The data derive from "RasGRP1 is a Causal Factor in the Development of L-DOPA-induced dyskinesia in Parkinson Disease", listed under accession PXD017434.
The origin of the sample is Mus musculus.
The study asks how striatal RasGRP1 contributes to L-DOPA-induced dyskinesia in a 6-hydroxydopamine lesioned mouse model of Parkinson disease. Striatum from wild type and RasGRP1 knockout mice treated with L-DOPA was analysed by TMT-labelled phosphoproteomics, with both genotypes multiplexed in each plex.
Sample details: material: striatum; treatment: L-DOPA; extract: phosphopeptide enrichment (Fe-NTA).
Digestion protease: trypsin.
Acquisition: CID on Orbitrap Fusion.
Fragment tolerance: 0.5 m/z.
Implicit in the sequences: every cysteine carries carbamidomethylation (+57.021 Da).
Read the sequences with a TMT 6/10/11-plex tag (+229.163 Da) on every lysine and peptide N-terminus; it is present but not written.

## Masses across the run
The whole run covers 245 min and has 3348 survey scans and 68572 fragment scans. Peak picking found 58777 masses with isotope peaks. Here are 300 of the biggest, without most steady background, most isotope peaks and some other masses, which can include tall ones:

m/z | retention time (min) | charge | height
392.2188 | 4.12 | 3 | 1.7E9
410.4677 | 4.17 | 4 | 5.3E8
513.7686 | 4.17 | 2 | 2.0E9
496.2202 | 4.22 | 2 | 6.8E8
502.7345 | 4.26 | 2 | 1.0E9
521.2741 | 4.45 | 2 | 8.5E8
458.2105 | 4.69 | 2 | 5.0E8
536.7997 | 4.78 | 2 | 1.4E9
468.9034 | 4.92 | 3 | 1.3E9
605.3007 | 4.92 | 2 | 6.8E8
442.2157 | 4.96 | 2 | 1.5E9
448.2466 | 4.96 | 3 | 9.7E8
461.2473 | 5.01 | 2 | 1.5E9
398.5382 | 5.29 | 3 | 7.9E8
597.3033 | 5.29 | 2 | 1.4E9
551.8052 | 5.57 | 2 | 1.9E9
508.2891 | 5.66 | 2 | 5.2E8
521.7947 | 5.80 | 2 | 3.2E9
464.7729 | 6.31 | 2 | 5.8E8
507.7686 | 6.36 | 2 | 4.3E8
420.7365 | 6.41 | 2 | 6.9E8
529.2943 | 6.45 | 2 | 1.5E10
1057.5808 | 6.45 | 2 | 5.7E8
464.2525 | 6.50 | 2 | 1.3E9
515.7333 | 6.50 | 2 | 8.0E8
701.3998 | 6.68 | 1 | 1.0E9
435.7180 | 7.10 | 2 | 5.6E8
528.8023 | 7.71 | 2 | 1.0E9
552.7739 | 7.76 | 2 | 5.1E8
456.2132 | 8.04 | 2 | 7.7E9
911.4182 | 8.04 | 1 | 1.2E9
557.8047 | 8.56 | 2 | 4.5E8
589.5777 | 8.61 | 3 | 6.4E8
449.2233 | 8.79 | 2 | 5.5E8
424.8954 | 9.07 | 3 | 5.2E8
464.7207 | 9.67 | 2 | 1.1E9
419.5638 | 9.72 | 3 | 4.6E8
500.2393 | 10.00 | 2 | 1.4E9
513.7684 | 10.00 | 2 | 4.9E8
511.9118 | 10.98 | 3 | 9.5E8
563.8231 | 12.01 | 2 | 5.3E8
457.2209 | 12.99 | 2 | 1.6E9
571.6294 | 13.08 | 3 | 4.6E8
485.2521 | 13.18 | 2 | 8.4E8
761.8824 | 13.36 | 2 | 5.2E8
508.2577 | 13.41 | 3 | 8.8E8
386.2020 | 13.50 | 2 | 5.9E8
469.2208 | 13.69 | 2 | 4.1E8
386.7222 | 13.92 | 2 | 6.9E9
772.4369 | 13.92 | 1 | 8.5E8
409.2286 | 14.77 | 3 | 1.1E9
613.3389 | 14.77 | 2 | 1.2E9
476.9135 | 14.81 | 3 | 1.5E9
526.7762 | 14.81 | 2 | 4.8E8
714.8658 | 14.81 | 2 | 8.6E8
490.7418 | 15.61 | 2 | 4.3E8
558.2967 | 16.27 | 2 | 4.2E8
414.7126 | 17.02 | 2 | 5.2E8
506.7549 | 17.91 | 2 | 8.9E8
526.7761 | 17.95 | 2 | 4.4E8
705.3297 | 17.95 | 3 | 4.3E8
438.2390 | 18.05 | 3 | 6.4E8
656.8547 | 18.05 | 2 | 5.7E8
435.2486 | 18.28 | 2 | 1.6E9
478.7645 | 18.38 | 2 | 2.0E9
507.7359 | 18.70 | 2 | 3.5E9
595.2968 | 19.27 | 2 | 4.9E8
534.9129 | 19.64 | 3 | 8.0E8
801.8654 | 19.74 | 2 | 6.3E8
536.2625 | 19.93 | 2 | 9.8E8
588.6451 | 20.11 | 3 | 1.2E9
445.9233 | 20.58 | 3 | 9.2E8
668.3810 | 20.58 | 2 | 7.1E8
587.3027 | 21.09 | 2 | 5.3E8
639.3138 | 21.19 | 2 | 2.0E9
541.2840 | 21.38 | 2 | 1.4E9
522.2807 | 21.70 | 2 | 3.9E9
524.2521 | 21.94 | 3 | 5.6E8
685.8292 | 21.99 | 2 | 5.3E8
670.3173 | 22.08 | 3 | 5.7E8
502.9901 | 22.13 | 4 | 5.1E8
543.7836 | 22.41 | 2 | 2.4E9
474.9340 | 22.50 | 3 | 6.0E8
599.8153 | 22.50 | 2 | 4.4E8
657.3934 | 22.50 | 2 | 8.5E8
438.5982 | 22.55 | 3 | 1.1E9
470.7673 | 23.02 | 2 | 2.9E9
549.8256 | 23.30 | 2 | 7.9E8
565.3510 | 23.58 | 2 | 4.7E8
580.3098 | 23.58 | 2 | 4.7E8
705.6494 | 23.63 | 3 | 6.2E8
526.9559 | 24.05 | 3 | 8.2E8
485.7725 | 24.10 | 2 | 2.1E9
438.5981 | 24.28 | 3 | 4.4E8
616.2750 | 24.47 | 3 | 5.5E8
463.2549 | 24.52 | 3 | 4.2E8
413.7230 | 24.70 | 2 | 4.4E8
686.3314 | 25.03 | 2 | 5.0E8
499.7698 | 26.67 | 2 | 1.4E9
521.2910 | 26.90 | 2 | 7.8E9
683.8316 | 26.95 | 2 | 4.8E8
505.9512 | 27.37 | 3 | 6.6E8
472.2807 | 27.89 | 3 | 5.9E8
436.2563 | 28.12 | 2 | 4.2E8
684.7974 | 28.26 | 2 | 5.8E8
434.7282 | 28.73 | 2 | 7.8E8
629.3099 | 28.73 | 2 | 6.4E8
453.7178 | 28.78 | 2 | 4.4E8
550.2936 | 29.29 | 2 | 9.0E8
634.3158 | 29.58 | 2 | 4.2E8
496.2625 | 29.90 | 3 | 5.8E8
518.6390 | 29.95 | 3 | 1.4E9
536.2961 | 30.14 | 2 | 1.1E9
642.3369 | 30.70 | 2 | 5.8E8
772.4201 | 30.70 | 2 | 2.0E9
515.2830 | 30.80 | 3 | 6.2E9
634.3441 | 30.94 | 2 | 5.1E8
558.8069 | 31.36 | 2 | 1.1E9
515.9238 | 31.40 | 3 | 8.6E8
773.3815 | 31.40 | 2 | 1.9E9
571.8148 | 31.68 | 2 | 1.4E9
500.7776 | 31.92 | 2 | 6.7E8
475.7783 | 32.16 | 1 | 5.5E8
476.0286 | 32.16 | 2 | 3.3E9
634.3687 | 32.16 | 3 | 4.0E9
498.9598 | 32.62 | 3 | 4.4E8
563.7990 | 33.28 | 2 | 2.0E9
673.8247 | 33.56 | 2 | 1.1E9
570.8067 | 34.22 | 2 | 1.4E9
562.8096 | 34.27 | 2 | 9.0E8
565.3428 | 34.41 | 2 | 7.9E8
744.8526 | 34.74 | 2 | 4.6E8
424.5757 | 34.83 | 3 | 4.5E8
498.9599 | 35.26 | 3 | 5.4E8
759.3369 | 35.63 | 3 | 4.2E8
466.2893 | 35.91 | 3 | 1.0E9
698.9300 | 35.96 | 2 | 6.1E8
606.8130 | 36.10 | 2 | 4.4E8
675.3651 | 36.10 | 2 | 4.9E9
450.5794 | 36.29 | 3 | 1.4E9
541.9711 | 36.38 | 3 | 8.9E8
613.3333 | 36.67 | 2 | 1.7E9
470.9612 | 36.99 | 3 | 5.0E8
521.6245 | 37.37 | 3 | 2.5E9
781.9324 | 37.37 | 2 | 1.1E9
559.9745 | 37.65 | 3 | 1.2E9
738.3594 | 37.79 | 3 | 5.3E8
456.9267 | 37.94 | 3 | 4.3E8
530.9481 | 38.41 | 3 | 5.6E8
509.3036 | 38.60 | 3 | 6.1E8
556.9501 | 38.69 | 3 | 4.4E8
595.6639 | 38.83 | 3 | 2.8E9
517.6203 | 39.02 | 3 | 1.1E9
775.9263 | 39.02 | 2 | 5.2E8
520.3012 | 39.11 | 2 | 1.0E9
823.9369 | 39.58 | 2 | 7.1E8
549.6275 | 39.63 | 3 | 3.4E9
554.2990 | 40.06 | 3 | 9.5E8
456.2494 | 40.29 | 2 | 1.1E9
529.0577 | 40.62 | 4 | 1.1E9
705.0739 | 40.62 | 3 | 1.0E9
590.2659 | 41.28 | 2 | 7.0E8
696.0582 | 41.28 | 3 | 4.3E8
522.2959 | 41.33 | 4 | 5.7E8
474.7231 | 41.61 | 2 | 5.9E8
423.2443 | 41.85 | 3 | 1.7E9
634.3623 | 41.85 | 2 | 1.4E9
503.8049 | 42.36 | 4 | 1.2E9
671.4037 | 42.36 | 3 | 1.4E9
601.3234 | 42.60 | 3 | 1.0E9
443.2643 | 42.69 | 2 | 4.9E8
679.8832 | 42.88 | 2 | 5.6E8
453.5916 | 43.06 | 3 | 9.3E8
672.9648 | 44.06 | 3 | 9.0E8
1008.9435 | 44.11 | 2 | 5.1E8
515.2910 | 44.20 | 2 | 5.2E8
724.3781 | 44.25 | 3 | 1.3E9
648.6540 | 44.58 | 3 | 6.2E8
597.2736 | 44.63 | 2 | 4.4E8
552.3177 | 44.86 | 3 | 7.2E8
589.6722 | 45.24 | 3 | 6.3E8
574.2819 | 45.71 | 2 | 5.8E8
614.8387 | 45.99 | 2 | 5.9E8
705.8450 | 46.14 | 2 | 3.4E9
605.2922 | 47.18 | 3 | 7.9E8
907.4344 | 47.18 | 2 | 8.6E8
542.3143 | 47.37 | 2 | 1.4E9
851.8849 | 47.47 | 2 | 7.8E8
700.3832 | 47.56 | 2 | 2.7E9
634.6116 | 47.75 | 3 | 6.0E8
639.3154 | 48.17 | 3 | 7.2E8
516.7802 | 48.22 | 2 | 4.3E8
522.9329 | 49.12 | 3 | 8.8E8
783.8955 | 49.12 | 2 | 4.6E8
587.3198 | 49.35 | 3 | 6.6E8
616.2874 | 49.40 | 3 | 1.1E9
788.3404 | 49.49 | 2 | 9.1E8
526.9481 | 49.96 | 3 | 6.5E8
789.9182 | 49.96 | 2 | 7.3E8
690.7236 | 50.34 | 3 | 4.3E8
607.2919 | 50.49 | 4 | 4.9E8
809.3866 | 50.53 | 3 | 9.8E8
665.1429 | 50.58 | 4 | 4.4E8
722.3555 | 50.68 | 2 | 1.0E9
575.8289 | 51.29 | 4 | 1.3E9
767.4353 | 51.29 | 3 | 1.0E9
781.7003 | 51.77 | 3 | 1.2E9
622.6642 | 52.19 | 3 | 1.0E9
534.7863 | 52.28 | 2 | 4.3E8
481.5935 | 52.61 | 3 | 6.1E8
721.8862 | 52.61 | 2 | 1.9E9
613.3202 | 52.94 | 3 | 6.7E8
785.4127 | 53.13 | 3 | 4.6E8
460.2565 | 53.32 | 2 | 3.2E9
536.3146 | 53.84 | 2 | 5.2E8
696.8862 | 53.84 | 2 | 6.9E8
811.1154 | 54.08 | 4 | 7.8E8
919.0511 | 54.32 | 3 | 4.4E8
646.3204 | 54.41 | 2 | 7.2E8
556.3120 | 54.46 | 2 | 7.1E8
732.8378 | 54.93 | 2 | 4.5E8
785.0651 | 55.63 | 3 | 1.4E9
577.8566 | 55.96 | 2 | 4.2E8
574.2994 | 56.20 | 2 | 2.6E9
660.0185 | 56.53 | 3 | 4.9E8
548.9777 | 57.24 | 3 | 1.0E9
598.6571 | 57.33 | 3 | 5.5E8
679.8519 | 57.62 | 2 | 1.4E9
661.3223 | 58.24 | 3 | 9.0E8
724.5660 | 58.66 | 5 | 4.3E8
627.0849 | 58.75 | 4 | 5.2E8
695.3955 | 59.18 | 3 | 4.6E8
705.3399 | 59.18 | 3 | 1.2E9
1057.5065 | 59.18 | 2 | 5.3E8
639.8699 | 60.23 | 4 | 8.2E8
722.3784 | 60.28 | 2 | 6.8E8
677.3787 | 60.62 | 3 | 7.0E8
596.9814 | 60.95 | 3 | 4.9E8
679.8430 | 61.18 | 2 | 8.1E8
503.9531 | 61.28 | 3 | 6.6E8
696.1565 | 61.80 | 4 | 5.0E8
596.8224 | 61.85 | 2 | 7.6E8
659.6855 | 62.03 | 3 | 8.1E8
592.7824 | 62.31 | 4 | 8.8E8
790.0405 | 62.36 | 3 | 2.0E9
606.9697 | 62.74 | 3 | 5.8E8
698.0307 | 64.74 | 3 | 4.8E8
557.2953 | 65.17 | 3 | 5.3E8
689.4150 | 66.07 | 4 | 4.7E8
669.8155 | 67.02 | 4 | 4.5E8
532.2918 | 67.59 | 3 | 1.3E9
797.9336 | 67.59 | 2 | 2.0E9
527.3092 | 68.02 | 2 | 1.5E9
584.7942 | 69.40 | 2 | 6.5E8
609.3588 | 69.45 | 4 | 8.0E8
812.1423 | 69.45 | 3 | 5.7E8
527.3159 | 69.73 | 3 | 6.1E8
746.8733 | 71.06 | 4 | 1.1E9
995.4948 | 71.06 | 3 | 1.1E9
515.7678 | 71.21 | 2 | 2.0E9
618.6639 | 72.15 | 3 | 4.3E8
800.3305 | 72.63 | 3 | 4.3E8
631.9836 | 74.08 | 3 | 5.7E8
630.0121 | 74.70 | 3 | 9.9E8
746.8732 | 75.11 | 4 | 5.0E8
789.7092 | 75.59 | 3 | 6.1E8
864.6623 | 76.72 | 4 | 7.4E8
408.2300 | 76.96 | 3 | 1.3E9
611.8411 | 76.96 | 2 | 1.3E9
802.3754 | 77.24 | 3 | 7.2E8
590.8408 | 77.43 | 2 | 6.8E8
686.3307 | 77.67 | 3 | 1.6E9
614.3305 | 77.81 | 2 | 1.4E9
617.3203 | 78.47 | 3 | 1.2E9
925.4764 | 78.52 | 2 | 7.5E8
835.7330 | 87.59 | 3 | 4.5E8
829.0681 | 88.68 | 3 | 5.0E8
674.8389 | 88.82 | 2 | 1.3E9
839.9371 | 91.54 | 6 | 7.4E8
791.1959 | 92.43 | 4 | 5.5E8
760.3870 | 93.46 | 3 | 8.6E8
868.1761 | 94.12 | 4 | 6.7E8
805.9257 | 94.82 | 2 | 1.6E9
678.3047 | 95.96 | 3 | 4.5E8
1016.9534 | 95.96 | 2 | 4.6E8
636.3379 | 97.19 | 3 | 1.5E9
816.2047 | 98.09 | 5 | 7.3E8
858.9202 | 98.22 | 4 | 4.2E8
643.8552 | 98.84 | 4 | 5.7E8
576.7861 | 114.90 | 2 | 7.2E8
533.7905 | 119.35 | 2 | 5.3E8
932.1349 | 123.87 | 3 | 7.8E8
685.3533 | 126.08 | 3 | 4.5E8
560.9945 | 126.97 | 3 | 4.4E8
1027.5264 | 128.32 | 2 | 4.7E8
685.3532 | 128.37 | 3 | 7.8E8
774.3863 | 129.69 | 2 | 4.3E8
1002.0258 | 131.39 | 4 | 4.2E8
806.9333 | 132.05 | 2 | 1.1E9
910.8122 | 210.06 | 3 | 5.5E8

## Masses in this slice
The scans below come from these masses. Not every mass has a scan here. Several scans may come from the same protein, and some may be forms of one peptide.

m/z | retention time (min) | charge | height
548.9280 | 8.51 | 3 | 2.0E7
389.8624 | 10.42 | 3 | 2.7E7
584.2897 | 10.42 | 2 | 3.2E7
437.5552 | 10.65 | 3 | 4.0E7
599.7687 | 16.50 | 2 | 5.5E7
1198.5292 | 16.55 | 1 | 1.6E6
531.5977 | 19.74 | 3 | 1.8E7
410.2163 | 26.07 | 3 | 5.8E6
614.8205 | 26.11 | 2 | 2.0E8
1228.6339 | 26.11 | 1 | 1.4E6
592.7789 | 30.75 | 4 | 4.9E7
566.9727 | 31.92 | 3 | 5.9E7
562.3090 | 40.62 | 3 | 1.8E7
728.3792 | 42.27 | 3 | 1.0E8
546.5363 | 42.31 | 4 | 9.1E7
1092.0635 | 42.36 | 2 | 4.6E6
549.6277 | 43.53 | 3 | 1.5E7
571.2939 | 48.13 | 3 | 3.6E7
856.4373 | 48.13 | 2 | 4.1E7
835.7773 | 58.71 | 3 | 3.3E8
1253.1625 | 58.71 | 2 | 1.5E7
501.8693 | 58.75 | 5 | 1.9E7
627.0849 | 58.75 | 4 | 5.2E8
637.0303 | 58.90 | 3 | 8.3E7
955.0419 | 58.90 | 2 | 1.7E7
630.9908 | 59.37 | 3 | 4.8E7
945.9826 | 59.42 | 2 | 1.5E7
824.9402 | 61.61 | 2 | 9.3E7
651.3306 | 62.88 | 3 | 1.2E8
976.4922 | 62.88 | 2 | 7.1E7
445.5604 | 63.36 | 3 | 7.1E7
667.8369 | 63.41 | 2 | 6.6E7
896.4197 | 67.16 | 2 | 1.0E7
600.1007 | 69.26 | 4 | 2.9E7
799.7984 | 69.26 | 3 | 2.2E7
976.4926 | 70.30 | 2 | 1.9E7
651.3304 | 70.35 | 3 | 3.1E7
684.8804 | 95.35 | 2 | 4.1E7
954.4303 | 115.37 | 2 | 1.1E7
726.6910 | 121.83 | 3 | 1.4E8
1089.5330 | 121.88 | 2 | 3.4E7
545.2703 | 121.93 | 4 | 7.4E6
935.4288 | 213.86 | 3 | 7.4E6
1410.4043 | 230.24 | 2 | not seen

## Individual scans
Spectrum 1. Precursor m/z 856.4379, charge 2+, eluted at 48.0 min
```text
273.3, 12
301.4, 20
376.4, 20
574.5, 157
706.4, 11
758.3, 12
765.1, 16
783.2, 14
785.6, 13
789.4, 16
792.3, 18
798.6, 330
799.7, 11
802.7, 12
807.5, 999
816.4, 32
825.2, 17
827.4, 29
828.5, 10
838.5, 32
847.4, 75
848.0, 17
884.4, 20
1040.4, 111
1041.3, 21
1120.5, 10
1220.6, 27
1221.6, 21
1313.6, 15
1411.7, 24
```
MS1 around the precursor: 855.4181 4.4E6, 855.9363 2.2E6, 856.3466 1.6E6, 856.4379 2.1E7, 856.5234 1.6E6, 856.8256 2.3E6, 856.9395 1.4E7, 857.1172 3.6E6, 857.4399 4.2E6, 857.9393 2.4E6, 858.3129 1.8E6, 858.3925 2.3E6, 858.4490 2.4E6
Labelled peaks: 376.4 is y1, 574.5 is y3, 1411.7 is y11, 301.4 is b1, 1040.4 is b9-98, 807.5 is parent-98(2+), 847.4 is parent-18(2+), 1041.3 is b9-98 13C
Sequence: APSQAAESS(ph)PTK
Reliability: 75%
Alternative assignments: APSQAAES(ph)SPTK (confidence 10%)
The fragments leave the site open.

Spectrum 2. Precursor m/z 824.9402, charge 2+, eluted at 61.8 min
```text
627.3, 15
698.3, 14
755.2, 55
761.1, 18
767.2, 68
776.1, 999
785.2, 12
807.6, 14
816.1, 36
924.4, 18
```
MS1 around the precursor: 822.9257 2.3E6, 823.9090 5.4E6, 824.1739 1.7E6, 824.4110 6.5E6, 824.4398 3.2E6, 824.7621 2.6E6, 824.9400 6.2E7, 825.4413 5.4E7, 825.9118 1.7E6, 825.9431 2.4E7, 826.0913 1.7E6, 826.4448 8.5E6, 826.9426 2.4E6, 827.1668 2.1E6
Labelled peaks: 627.3 is b5-98, 776.1 is parent-98(2+), 816.1 is parent-18(2+)
Sequence: GLASS(ph)PTGGALRPR
Reliability: 45%
Alternative assignments: GLAS(ph)SPTGGALRPR (confidence 10%)
The fragments leave the site open.

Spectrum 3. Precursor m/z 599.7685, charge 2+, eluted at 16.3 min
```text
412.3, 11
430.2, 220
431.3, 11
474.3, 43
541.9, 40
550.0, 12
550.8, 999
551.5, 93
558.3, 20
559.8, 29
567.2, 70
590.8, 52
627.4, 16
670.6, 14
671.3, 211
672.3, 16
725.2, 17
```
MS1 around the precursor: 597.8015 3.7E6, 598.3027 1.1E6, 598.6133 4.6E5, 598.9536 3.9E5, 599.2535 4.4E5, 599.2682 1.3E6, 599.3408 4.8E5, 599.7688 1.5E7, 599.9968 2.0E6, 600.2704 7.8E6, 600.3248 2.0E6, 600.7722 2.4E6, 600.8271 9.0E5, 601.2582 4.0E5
Labelled peaks: 430.2 is y4, 474.3 is b2, 627.4 is y7-98, 671.3 is b5-98, 550.8 is parent-98(2+), 590.8 is parent-18(2+), 431.3 is y4 13C, 672.3 is b5-98 13C
Sequence: EDAGS(ph)PSAR
Reliability: 85%
Alternative assignments: none close

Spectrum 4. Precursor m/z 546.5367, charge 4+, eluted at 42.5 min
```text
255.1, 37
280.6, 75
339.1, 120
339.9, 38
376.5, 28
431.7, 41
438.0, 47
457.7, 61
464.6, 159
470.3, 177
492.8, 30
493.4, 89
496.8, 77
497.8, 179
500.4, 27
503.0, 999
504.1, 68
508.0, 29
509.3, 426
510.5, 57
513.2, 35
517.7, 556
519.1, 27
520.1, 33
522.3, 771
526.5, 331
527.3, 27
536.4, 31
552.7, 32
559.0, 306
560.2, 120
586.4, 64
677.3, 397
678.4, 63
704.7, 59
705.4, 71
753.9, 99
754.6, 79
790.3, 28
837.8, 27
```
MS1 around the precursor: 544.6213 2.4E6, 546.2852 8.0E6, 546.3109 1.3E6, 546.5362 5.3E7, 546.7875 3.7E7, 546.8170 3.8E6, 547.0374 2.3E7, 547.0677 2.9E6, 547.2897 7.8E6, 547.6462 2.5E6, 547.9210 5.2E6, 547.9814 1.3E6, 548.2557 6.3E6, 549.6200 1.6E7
Labelled peaks: 753.9 is y9(2+), 503.0 is y9(3+), 837.8 is y11(2+), 559.0 is y11(3+), 509.3 is b3, 677.3 is b5, 464.6 is y8-18(3+), 339.1 is a1 or b5(2+), 526.5 is y10(3+) or y11-98(3+), 522.3 is parent-98(4+), 510.5 is b3 13C, 678.4 is b5 13C
Sequence: HAAPAPSAKS(ph)S(ph)PSK
Reliability: 45%
Alternative assignments: HAAPAPS(ph)AKSS(ph)PSK (confidence 45%); HAAPAPS(ph)AKS(ph)SPSK (confidence 5%)
The fragments leave the site open.

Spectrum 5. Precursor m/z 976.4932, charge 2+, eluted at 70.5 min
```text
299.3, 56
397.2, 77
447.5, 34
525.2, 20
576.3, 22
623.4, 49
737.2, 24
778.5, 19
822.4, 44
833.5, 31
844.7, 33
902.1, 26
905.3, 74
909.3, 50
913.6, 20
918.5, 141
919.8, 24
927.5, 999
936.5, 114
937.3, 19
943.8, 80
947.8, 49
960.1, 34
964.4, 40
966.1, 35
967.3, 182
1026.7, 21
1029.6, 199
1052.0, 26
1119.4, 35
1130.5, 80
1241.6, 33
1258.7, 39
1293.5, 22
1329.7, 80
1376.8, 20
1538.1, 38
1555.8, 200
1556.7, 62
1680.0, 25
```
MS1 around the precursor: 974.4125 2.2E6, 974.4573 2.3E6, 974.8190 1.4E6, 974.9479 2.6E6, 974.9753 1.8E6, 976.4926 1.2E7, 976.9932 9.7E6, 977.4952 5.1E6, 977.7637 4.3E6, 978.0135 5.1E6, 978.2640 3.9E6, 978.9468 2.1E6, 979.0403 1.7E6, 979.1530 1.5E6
Labelled peaks: 447.5 is y2, 576.3 is y3, 833.5 is y5, 1029.6 is y7, 1130.5 is y8, 1258.7 is y9, 1329.7 is y10, 1555.8 is y12, 397.2 is b1, 623.4 is b3, 822.4 is b5, 1376.8 is b10, 1241.6 is y9-17, 525.2 is b3-98, 905.3 is b6-18, 927.5 is parent-98(2+), 967.3 is parent-18(2+), 1556.7 is y12 13C
Sequence: S(ph)PEAQTPVQEEAK
Reliability: 99%
Alternative assignments: none close

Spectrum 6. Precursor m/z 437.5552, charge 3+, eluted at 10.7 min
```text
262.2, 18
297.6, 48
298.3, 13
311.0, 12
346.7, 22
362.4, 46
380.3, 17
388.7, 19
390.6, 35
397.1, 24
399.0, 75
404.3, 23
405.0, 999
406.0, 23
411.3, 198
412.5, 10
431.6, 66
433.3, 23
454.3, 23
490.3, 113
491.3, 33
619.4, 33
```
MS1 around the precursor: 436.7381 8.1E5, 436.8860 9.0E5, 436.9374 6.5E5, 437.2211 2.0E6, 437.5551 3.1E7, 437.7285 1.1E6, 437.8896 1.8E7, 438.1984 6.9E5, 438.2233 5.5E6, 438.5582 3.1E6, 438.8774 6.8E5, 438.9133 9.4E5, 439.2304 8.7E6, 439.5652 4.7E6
Labelled peaks: 433.3 is y2, 490.3 is y3, 619.4 is y4, 397.1 is b1, 346.7 is b4(2+), 411.3 is b5(2+), 297.6 is b4-98(2+), 362.4 is b5-98(2+), 390.6 is b6-98(2+), 405.0 is parent-98(3+), 491.3 is y3 13C
Sequence: S(ph)HSAEGGK
Reliability: 50%
Alternative assignments: SHS(ph)AEGGK (confidence 50%)
The fragments leave the site open.

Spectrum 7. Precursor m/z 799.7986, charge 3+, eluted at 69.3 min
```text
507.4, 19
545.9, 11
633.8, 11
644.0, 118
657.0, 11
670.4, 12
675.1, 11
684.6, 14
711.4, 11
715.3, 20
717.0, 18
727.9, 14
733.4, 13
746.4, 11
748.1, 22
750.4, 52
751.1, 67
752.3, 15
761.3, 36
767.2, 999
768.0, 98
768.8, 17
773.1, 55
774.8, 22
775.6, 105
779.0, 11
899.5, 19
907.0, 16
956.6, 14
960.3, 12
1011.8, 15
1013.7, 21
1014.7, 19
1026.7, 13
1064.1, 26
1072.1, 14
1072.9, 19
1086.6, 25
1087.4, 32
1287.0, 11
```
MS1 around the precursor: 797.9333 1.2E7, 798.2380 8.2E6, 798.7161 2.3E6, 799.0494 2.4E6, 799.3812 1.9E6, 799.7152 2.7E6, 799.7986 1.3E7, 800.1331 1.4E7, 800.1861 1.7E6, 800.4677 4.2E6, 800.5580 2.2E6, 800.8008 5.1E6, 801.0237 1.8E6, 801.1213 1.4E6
Labelled peaks: 644.0 is y7(2+), 715.3 is y4-18, 1013.7 is b5-98, 767.2 is parent-98(3+)
Sequence: EEVKS(ph)PVKEEVK
Reliability: 90%
Alternative assignments: none close

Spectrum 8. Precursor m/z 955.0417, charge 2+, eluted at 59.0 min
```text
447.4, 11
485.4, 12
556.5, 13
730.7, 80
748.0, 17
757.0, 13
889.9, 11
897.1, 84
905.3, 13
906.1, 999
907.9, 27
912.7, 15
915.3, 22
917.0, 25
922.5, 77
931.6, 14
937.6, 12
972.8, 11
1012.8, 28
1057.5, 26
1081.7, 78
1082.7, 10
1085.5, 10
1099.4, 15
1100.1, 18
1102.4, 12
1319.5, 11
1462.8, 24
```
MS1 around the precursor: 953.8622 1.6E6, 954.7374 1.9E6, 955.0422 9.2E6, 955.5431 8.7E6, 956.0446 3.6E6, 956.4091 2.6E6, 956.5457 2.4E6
Labelled peaks: 447.4 is y2, 730.7 is y5, 1012.8 is b6, 1462.8 is b10, 1081.7 is b7-98, 906.1 is parent-98(2+), 1082.7 is b7-98 13C
Sequence: SPAAVKS(ph)PGEAK
Reliability: 99%
Alternative assignments: none close

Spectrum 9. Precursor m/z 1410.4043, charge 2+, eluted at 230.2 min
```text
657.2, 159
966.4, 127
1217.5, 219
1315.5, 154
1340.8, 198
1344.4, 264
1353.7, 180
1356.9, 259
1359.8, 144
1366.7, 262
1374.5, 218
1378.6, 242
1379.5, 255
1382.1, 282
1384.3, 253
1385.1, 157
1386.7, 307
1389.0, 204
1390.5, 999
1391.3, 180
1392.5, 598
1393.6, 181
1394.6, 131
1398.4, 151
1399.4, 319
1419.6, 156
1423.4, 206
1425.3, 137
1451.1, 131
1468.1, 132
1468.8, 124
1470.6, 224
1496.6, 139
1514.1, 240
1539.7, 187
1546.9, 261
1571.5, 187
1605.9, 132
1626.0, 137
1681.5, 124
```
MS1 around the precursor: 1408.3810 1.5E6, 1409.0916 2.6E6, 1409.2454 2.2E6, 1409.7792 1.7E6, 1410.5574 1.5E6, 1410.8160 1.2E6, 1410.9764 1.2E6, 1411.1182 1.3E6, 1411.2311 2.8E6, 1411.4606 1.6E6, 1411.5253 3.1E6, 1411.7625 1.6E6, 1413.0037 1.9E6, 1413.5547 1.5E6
Labelled peaks: none made
Sequence: unassigned

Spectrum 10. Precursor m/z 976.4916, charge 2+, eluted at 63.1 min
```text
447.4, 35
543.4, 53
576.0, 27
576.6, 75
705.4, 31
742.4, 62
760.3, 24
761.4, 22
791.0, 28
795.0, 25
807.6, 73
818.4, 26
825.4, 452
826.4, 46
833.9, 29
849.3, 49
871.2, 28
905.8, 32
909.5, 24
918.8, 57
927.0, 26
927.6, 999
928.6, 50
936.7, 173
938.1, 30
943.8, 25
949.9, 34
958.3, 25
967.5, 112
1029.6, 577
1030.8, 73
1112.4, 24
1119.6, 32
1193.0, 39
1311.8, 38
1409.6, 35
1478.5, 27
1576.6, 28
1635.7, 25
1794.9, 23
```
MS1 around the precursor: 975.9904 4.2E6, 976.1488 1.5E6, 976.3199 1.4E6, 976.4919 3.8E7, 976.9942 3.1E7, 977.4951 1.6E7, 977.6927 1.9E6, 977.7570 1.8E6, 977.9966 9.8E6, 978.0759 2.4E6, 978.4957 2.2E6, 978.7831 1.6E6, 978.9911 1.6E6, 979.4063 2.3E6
The same precursor as scan 5, but 7 min earlier. A modification may sit on another residue here, which would move the fragments between the two sites. Shared peaks include scan 5's y2, y3 and y7.
Labelled peaks: 447.4 is y2, 576.6 is y3, 705.4 is y4, 1029.6 is y7, 1409.6 is y10, 1635.7 is y12, 818.4 is y12(2+), 543.4 is b3, 742.4 is b5, 1119.6 is b8, 1576.6 is b12, 1311.8 is y10-98, 825.4 is b6-98, 927.6 is parent-98(2+), 967.5 is parent-18(2+), 826.4 is b6-98 13C, 1030.8 is y7 13C
Sequence: SPEAQT(ph)PVQEEAK
Reliability: 99%
Alternative assignments: none close

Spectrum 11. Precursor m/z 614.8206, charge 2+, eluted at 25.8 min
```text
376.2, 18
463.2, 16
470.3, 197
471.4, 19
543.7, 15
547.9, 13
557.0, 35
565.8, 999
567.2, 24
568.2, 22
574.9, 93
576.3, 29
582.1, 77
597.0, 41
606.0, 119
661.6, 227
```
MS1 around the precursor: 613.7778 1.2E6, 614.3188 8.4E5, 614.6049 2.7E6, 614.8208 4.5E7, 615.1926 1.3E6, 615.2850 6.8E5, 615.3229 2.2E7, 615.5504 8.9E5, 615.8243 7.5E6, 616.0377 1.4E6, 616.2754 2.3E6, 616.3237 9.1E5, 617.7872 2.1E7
Labelled peaks: 376.2 is y1, 463.2 is y2, 661.6 is y4, 470.3 is b4-98, 567.2 is b5-98, 565.8 is parent-98(2+), 606.0 is parent-18(2+), 471.4 is b4-98 13C
Sequence: GGGS(ph)PTSK
Reliability: 99%
Alternative assignments: none close

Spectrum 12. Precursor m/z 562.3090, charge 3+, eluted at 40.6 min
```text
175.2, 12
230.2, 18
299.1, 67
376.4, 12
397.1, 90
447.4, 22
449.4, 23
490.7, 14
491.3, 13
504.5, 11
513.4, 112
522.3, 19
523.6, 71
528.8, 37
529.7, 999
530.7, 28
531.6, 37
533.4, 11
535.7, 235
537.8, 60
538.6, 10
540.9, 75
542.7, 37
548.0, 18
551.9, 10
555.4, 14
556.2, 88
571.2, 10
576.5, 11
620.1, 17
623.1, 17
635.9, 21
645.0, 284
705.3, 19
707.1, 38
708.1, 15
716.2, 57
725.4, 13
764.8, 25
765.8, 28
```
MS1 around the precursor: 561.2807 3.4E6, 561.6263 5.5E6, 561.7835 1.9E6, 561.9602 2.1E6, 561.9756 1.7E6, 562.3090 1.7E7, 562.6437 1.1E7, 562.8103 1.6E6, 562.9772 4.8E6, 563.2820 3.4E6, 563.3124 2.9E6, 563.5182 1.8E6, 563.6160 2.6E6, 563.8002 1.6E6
Labelled peaks: 447.4 is y2, 645.0 is y7(2+), 397.1 is b1, 635.9 is y7-18(2+), 529.7 is parent-98(3+), 556.2 is parent-18(3+)
Sequence: S(ph)PEKEEAK
Reliability: 80%
Alternative assignments: none close

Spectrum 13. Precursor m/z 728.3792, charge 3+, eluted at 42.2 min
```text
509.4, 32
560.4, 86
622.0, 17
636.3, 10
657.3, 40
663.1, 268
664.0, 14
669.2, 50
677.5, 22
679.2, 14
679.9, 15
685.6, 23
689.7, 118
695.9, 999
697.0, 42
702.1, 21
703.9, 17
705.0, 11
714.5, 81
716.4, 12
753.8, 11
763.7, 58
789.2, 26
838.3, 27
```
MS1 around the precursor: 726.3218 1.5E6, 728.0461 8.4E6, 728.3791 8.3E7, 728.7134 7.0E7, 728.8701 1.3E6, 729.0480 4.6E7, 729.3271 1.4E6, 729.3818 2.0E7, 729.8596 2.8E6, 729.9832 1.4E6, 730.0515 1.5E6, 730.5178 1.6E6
Labelled peaks: 560.4 is y3, 838.3 is y11(2+), 509.4 is b3, 677.5 is b5, 685.6 is b9(2+), 789.2 is y11-98(2+), 763.7 is b11-98(2+), 695.9 is parent-98(3+)
Sequence: HAAPAPS(ph)AKSS(ph)PSK
Reliability: 90%
Alternative assignments: HAAPAPS(ph)AKS(ph)SPSK (confidence 5%)
The fragments leave the site open.

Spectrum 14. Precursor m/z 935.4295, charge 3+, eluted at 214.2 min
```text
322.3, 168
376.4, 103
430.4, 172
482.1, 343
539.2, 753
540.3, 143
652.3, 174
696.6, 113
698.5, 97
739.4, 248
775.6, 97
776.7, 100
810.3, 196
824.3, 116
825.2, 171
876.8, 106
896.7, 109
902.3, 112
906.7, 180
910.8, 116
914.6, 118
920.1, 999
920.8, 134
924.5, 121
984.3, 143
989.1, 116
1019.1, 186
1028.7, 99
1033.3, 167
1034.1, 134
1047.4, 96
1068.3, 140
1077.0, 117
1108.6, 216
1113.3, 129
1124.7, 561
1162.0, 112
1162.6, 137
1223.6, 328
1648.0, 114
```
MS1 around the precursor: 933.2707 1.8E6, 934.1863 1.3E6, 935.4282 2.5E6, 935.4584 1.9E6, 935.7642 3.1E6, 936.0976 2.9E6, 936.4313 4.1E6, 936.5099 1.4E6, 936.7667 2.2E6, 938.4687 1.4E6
Labelled peaks: 322.3 is y2, 482.1 is y3, 539.2 is y4, 652.3 is y5, 739.4 is y6, 810.3 is y7, 1108.6 is b8, 1223.6 is b9, 1648.0 is b13, 824.3 is b13(2+), 1033.3 is b17(2+), 1077.0 is b18(2+), 1162.0 is b20(2+), 924.5 is y8-17, 896.7 is y16-18(2+), 775.6 is b13-98(2+), 989.1 is b16-18(2+), 984.3 is b17-98(2+), 1124.7 is b19-18(2+), 1113.3 is b20-98(2+), 540.3 is y4 13C
Sequence: S(ph)LPSN(deam)GELDPDVLESMASLGCFR
Reliability: 90%
Alternative assignments: none close

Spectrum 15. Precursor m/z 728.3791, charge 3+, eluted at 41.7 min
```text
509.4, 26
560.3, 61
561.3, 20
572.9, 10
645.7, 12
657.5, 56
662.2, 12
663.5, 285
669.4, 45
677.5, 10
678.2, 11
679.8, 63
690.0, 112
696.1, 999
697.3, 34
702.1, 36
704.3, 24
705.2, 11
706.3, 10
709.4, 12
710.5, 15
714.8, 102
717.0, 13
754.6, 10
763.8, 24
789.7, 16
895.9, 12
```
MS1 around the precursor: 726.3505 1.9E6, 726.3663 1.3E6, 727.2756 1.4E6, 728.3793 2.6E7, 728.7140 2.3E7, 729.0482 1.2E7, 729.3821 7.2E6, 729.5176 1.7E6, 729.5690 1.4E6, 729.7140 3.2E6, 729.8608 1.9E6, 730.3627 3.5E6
Labelled peaks: 560.3 is y3, 679.8 is b10-98(2+), 763.8 is b11-98(2+), 696.1 is parent-98(3+), 561.3 is y3 13C
Sequence: HAAPAPS(ph)AKSS(ph)PSK
Reliability: 55%
Alternative assignments: HAAPAPSAKS(ph)S(ph)PSK (confidence 35%)
The fragments leave the site open.

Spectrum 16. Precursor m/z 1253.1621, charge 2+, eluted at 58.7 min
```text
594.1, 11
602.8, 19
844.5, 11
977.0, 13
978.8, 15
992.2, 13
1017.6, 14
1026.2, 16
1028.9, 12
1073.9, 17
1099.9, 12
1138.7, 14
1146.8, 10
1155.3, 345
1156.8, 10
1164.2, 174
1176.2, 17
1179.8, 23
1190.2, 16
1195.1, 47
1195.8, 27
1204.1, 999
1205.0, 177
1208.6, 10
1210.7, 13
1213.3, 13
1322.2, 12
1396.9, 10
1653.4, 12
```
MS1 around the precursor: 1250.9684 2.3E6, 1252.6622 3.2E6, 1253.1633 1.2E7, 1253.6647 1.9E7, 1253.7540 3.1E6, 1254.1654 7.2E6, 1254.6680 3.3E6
Labelled peaks: 1028.9 is y5-98, 1099.9 is y6-98, 1204.1 is parent-98(2+)
Sequence: EGAKS(ph)PAEAKS(ph)PEK
Reliability: 99%
Alternative assignments: none close

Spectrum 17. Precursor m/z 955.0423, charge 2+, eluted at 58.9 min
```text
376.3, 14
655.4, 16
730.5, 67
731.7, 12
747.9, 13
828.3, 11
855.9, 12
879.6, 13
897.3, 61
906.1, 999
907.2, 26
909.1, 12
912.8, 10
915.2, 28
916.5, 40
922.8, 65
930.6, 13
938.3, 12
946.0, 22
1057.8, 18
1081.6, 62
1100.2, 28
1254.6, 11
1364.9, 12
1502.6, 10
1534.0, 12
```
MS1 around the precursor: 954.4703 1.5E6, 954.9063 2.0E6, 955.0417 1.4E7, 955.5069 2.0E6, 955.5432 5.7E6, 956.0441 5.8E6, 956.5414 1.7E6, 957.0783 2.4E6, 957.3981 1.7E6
Labelled peaks: 376.3 is y1, 730.5 is y5, 897.3 is y6, 1081.6 is b7-98, 1364.9 is b10-98, 906.1 is parent-98(2+), 946.0 is parent-18(2+), 731.7 is y5 13C
Sequence: SPAAVKS(ph)PGEAK
Reliability: 99%
Alternative assignments: none close

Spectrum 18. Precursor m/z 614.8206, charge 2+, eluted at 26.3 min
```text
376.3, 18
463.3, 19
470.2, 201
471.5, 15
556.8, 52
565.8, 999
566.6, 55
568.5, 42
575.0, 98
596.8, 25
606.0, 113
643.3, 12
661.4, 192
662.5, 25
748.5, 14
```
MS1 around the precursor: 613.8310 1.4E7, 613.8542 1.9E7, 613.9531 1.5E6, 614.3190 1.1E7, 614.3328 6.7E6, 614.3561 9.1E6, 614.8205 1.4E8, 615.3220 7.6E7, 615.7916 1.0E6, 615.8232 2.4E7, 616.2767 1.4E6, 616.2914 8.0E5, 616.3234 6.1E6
Same precursor as scan 11 and at about the same time. The peaks in common include scan 11's y1, y2 and y4.
Labelled peaks: 376.3 is y1, 463.3 is y2, 661.4 is y4, 568.5 is b4, 470.2 is b4-98, 565.8 is parent-98(2+), 606.0 is parent-18(2+), 662.5 is y4 13C
Sequence: GGGS(ph)PTSK
Reliability: 99%
Alternative assignments: none close

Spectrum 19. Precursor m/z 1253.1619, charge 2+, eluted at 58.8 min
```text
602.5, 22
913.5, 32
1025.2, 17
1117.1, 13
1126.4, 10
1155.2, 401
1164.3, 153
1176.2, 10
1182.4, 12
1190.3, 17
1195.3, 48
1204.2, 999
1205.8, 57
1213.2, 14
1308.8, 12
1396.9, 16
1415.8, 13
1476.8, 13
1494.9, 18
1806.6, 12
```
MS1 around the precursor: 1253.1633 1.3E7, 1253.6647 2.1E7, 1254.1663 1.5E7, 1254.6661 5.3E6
Labelled peaks: 602.5 is y3, 1396.9 is y9-98, 913.5 is b5-98, 1204.2 is parent-98(2+)
Sequence: EGAKS(ph)PAEAKS(ph)PEK
Reliability: 90%
Alternative assignments: none close

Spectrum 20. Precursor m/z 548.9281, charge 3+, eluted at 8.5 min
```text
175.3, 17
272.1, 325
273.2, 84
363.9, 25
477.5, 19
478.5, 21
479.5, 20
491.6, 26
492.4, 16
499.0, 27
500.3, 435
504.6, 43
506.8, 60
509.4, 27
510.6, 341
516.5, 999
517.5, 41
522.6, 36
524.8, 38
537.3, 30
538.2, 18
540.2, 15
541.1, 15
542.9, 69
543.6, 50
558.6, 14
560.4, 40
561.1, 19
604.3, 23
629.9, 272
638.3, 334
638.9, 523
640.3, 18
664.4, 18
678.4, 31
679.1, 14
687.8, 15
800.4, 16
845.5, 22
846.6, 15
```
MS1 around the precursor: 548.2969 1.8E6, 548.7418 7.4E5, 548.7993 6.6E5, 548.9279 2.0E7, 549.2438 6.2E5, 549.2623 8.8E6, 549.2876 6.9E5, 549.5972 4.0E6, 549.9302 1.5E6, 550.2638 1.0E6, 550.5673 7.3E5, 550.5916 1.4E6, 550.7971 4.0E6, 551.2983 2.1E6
Labelled peaks: 272.1 is y2, 845.5 is b7, 560.4 is b9(2+), 638.3 is b11-98(2+), 678.4 is b11-18(2+), 516.5 is parent-98(3+), 846.6 is b7 13C
Sequence: SPGSVSTHHSS(ph)PR
Reliability: 90%
Alternative assignments: SPGSVSTHHS(ph)SPR (confidence 5%)
The fragments leave the site open.

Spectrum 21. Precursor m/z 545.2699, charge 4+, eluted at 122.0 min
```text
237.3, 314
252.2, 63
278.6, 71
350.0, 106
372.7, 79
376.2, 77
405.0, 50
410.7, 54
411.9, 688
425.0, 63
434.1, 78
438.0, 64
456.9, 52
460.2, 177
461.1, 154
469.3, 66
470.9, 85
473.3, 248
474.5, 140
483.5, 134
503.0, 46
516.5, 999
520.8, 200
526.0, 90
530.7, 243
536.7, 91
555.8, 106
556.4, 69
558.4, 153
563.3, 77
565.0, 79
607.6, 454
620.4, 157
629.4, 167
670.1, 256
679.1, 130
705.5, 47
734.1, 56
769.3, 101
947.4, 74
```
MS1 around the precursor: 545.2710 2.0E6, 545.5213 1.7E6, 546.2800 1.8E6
Labelled peaks: 376.2 is y1, 473.3 is y2, 237.3 is y2(2+), 411.9 is y5(2+), 526.0 is y7(2+), 607.6 is y8(2+), 705.5 is y10(2+), 734.1 is y11(2+), 434.1 is b2, 769.3 is b5, 483.5 is b7(2+), 565.0 is b8(2+), 629.4 is b9(2+), 679.1 is b10(2+), 556.4 is y3-98, 278.6 is y3-98(2+), 558.4 is y8-98(2+), 947.4 is b7-18, 555.8 is b8-18(2+), 620.4 is b9-18(2+), 520.8 is parent-98(4+)
Sequence: GM(ox)YDGPVYEVPAT(ph)PK
Reliability: 99%
Alternative assignments: none close

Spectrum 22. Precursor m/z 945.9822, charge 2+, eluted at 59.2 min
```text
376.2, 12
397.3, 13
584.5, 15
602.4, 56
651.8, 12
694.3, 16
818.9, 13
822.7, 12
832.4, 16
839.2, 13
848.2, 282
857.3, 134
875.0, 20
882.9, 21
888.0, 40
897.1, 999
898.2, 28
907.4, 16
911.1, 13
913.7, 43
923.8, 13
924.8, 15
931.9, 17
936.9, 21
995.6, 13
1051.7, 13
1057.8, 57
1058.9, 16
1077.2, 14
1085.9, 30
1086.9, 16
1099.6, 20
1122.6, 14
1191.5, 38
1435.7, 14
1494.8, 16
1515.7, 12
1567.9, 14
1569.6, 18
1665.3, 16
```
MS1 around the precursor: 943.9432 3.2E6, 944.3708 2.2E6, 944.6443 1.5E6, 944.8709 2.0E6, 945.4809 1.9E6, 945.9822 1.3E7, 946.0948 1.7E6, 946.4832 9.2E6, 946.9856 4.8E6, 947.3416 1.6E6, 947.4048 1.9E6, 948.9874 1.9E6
Labelled peaks: 602.4 is y3, 1099.6 is y6-98, 1191.5 is b7-98, 897.1 is parent-98(2+), 936.9 is parent-18(2+)
Sequence: S(ph)PAEAKS(ph)PEK
Reliability: 98%
Alternative assignments: none close

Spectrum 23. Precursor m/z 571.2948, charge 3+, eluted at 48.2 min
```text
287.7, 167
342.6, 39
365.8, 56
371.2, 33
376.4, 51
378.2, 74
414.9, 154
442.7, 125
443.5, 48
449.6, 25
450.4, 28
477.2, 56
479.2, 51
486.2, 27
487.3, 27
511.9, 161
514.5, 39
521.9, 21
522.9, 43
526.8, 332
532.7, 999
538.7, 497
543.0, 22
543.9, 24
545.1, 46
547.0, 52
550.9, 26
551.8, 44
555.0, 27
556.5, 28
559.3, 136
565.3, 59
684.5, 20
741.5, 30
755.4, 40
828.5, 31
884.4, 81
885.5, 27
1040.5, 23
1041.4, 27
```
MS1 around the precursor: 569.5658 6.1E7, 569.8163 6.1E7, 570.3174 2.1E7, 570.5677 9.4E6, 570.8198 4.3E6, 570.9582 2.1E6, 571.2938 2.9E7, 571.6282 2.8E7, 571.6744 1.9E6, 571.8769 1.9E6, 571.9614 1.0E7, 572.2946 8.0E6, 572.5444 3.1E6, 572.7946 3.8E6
Labelled peaks: 376.4 is y1, 287.7 is y3(2+), 741.5 is y4, 371.2 is y4(2+), 828.5 is y5, 414.9 is y5(2+), 479.2 is y6(2+), 684.5 is b5, 755.4 is b6, 378.2 is b6(2+), 884.4 is b7, 442.7 is b7(2+), 486.2 is b8(2+), 365.8 is y5-98(2+), 1040.5 is b9-98, 538.7 is parent-98(3+), 885.5 is b7 13C
Sequence: APSQAAESS(ph)PTK
Reliability: 98%
Alternative assignments: none close

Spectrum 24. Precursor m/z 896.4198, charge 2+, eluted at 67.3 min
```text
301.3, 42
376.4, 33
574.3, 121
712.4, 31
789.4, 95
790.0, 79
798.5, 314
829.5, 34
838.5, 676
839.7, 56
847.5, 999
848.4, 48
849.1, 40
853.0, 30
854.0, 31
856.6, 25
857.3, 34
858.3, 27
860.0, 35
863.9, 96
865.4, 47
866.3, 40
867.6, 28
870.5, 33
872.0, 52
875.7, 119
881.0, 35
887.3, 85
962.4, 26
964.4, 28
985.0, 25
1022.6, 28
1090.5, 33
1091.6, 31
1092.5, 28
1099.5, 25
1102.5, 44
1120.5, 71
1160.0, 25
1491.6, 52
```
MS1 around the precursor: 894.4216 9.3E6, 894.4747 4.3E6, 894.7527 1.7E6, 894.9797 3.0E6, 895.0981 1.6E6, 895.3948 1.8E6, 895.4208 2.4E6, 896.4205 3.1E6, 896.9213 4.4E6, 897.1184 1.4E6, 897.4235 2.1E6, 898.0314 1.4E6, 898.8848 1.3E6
Labelled peaks: 376.4 is y1, 574.3 is y3, 1099.5 is y8, 1491.6 is y11, 301.3 is b1, 964.4 is b7, 1120.5 is b9-98, 847.5 is parent-98(2+), 887.3 is parent-18(2+)
Sequence: APS(ph)QAAESS(ph)PTK
Reliability: 75%
Alternative assignments: APS(ph)QAAES(ph)SPTK (confidence 10%)
The fragments leave the site open.

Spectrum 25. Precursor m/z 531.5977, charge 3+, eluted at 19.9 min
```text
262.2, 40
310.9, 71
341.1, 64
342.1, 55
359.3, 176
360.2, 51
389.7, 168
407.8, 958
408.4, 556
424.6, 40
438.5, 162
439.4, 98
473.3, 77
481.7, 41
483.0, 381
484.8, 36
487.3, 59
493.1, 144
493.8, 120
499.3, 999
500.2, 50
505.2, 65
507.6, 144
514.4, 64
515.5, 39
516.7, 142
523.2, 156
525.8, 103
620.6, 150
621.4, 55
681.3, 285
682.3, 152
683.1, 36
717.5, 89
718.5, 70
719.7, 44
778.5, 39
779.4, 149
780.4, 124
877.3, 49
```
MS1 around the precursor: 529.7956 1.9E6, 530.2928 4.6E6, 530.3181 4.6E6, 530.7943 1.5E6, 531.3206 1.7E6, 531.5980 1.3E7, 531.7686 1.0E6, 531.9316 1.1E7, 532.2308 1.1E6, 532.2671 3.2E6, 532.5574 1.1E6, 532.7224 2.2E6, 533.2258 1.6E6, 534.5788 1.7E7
Labelled peaks: 620.6 is y6, 310.9 is y6(2+), 717.5 is y7, 359.3 is y7(2+), 407.8 is y8(2+), 779.4 is b5, 341.1 is b5-98(2+), 778.5 is b6-98, 389.7 is b6-98(2+), 438.5 is b7-98(2+) or b6(2+), 523.2 is y5 or b3-98, 681.3 is b11(2+) or b5-98, 499.3 is parent-98(3+), 525.8 is parent-18(3+)
Sequence: HS(ph)SSAPPPPPPGR
Reliability: 40%
Alternative assignments: HSS(ph)SAPPPPPPGR (confidence 35%); HSSS(ph)APPPPPPGR (confidence 25%)
The fragments leave the site open.

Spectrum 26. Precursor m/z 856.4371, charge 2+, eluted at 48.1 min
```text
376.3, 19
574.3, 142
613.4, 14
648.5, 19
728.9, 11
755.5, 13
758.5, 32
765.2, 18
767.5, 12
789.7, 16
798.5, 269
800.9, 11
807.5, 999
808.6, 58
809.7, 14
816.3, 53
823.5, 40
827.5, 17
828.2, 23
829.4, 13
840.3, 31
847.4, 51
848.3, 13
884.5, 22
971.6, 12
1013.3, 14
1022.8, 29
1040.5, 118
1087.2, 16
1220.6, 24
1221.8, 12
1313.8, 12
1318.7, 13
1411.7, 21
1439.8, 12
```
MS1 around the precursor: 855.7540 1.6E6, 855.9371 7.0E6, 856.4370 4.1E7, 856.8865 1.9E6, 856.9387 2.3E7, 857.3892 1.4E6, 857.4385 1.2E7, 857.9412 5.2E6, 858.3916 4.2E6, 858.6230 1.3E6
Same neutral mass as scan 23, at another charge and at about the same time. Recurring here: that scan's b6, b7 and y1.
Labelled peaks: 376.3 is y1, 574.3 is y3, 1411.7 is y11, 755.5 is b6, 884.5 is b7, 971.6 is b8, 1313.8 is y11-98, 1040.5 is b9-98, 807.5 is parent-98(2+), 847.4 is parent-18(2+)
Sequence: APSQAAESS(ph)PTK
Reliability: 95%
Alternative assignments: none close

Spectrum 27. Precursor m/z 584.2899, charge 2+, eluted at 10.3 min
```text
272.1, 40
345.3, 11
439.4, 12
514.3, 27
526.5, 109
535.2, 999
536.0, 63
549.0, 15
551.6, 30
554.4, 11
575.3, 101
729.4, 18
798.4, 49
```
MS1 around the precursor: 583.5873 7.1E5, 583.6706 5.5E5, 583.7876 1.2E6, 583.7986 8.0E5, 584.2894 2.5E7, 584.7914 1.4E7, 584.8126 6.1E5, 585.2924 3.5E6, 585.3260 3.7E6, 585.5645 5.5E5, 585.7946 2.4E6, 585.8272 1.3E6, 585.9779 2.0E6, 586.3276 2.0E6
Labelled peaks: 272.1 is y2, 345.3 is b1, 729.4 is b4, 798.4 is b5-98, 535.2 is parent-98(2+), 575.3 is parent-18(2+)
Sequence: DRVES(ph)PR
Reliability: 99%
Alternative assignments: none close

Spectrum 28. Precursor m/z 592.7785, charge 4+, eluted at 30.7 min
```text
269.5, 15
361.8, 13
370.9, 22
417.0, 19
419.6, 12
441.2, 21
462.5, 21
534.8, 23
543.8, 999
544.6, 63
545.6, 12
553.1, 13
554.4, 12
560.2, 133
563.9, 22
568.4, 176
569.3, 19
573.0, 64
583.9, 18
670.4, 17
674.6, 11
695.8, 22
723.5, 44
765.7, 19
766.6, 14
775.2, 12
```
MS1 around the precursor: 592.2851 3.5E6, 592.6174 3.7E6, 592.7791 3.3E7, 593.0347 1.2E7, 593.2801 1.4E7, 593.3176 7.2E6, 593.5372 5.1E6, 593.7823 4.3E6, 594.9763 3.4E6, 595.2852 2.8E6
Labelled peaks: 370.9 is y6(2+), 462.5 is b8(2+), 695.8 is b13(2+), 441.2 is y8-98(2+), 543.8 is y15-18(3+) or b15(3+), 568.4 is parent-98(4+)
Sequence: GGHGAINSPSAPDAS(ph)PPHHPR
Reliability: 45%
Alternative assignments: none close

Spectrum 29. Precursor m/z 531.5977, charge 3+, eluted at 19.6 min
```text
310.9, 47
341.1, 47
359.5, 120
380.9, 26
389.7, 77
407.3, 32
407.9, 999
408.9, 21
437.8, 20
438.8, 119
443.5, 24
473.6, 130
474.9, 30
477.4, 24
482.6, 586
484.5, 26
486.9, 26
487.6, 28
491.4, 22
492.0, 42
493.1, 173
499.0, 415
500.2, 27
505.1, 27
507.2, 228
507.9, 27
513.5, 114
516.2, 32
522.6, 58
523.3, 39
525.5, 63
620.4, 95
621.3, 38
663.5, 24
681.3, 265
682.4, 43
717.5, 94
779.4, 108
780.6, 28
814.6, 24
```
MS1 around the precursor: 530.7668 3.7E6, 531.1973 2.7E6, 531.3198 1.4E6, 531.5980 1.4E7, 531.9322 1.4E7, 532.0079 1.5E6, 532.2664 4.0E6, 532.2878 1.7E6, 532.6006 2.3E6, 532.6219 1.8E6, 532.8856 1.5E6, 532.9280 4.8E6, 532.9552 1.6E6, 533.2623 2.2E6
Labelled peaks: 620.4 is y6, 717.5 is y7, 359.5 is y7(2+), 814.6 is y8, 407.9 is y8(2+), 443.5 is y9(2+), 779.4 is b5, 516.2 is b2-18, 389.7 is b6-98(2+), 681.3 is b11(2+) or b5-98, 499.0 is parent-98(3+), 780.6 is b5 13C
Sequence: HS(ph)SSAPPPPPPGR
Reliability: 40%
Alternative assignments: HSS(ph)SAPPPPPPGR (confidence 30%); HSSS(ph)APPPPPPGR (confidence 25%)
The fragments leave the site open.

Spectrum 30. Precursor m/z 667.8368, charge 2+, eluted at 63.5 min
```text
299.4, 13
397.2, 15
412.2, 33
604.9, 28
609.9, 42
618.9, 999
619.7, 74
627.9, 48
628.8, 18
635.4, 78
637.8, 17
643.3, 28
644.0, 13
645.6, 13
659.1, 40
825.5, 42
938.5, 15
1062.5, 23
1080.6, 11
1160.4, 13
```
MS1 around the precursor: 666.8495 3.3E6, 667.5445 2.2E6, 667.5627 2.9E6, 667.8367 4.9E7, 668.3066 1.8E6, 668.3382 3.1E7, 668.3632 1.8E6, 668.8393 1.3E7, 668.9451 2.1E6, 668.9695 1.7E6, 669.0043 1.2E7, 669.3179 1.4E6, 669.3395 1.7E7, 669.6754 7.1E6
Labelled peaks: 825.5 is y7, 397.2 is b1, 412.2 is b2-98, 1062.5 is b8-98, 618.9 is parent-98(2+), 659.1 is parent-18(2+)
Sequence: S(ph)IPHITSDR
Reliability: 90%
Alternative assignments: none close

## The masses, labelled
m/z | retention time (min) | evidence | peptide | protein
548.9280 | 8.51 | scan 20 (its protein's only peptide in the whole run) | SPGSVSTHHSS(ph)PR (site uncertain) | Magi2 (rests on one peptide)
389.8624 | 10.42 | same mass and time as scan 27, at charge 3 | DRVES(ph)PR | Lmtk3
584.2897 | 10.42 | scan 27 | DRVES(ph)PR | Lmtk3
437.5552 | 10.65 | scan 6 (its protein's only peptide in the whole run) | S(ph)HSAEGGK (site uncertain) | Cdk11b (rests on one peptide)
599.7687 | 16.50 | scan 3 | EDAGS(ph)PSAR | Lmtk3
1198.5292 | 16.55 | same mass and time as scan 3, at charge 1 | EDAGS(ph)PSAR | Lmtk3
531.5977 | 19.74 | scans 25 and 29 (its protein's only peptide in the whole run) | HS(ph)SSAPPPPPPGR (site uncertain) | Wipf2 (rests on one peptide)
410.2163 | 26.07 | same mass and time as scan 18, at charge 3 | GGGS(ph)PTSK | Brsk1
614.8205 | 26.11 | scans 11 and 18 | GGGS(ph)PTSK | Brsk1
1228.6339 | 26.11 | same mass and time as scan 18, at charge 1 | GGGS(ph)PTSK | Brsk1
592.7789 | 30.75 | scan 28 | GGHGAINSPSAPDAS(ph)PPHHPR (only a guess) | Lmtk3, if the peptide is right
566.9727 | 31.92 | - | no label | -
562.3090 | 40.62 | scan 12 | S(ph)PEKEEAK (uncertain) | Nefh, if the peptide is right
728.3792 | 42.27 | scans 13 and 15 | HAAPAPS(ph)AKSS(ph)PSK (site uncertain) | Crmp1
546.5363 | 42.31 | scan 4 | HAAPAPSAKS(ph)S(ph)PSK (site uncertain) | Crmp1
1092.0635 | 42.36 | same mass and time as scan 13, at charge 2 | HAAPAPS(ph)AKSS(ph)PSK (site uncertain) | Crmp1
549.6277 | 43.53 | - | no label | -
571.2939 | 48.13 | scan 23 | APSQAAESS(ph)PTK | Reps2
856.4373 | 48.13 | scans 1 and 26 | APSQAAESS(ph)PTK | Reps2
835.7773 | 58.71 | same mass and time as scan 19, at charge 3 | EGAKS(ph)PAEAKS(ph)PEK | Nefh
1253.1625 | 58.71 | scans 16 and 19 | EGAKS(ph)PAEAKS(ph)PEK | Nefh
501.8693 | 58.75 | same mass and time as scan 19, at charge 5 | EGAKS(ph)PAEAKS(ph)PEK | Nefh
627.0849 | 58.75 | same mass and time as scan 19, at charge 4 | EGAKS(ph)PAEAKS(ph)PEK | Nefh
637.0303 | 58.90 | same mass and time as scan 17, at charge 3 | SPAAVKS(ph)PGEAK | Nefh
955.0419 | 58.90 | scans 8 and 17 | SPAAVKS(ph)PGEAK | Nefh
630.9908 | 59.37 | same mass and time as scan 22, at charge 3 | S(ph)PAEAKS(ph)PEK | Nefh
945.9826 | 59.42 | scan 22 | S(ph)PAEAKS(ph)PEK | Nefh
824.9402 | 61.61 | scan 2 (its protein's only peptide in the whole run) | GLASS(ph)PTGGALRPR (only a guess) | Prrt3, if the peptide is right (rests on one peptide)
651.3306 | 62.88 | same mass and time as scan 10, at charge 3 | SPEAQT(ph)PVQEEAK | Nefh
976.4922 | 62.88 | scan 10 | SPEAQT(ph)PVQEEAK | Nefh
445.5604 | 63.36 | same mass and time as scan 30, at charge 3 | S(ph)IPHITSDR | Crmp1
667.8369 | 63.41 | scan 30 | S(ph)IPHITSDR | Crmp1
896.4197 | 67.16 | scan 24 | APS(ph)QAAESS(ph)PTK (site uncertain) | Reps2
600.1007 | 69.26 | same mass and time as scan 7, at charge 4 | EEVKS(ph)PVKEEVK | Nefh
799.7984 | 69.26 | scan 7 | EEVKS(ph)PVKEEVK | Nefh
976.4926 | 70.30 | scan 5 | S(ph)PEAQTPVQEEAK | Nefh
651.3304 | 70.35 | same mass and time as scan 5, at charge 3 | S(ph)PEAQTPVQEEAK | Nefh
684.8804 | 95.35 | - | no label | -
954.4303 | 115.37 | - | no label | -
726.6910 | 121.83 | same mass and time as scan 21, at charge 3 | GM(ox)YDGPVYEVPAT(ph)PK | Crmp1
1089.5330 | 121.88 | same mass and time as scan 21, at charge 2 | GM(ox)YDGPVYEVPAT(ph)PK | Crmp1
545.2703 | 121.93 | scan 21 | GM(ox)YDGPVYEVPAT(ph)PK | Crmp1
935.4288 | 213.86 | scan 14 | S(ph)LPSN(deam)GELDPDVLESMASLGCFR | Brsk1
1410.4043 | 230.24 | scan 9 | no label | -

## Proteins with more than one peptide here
- Scans 3 and 27: 2 peptides of non-specific serine/threonine protein kinase (Lmtk3, A0A3B2WCD2). These scans cover residues 1006-1012 and 1213-1221 of its 1446 residues. Scan 28 may belong here too.
- Scans 4, 13, 15, 21 and 30: 3 peptides of Dihydropyrimidinase-related protein 1 (Crmp1, P97427). These scans cover residues 8-16 and 497-525 of its 572 residues.
- Scans 5, 7, 8, 10, 16, 17, 19 and 22: 5 peptides of Neurofilament heavy polypeptide (Nefh, P19246). These scans cover residues 733-744, 779-792, 834-846 and 884-895 of its 1090 residues. Scan 12 may belong here too.
- Scans 11, 14 and 18: 2 peptides of Serine/threonine-protein kinase BRSK1 (Brsk1, Q5RJI5). These scans cover residues 308-330 and 467-474 of its 778 residues.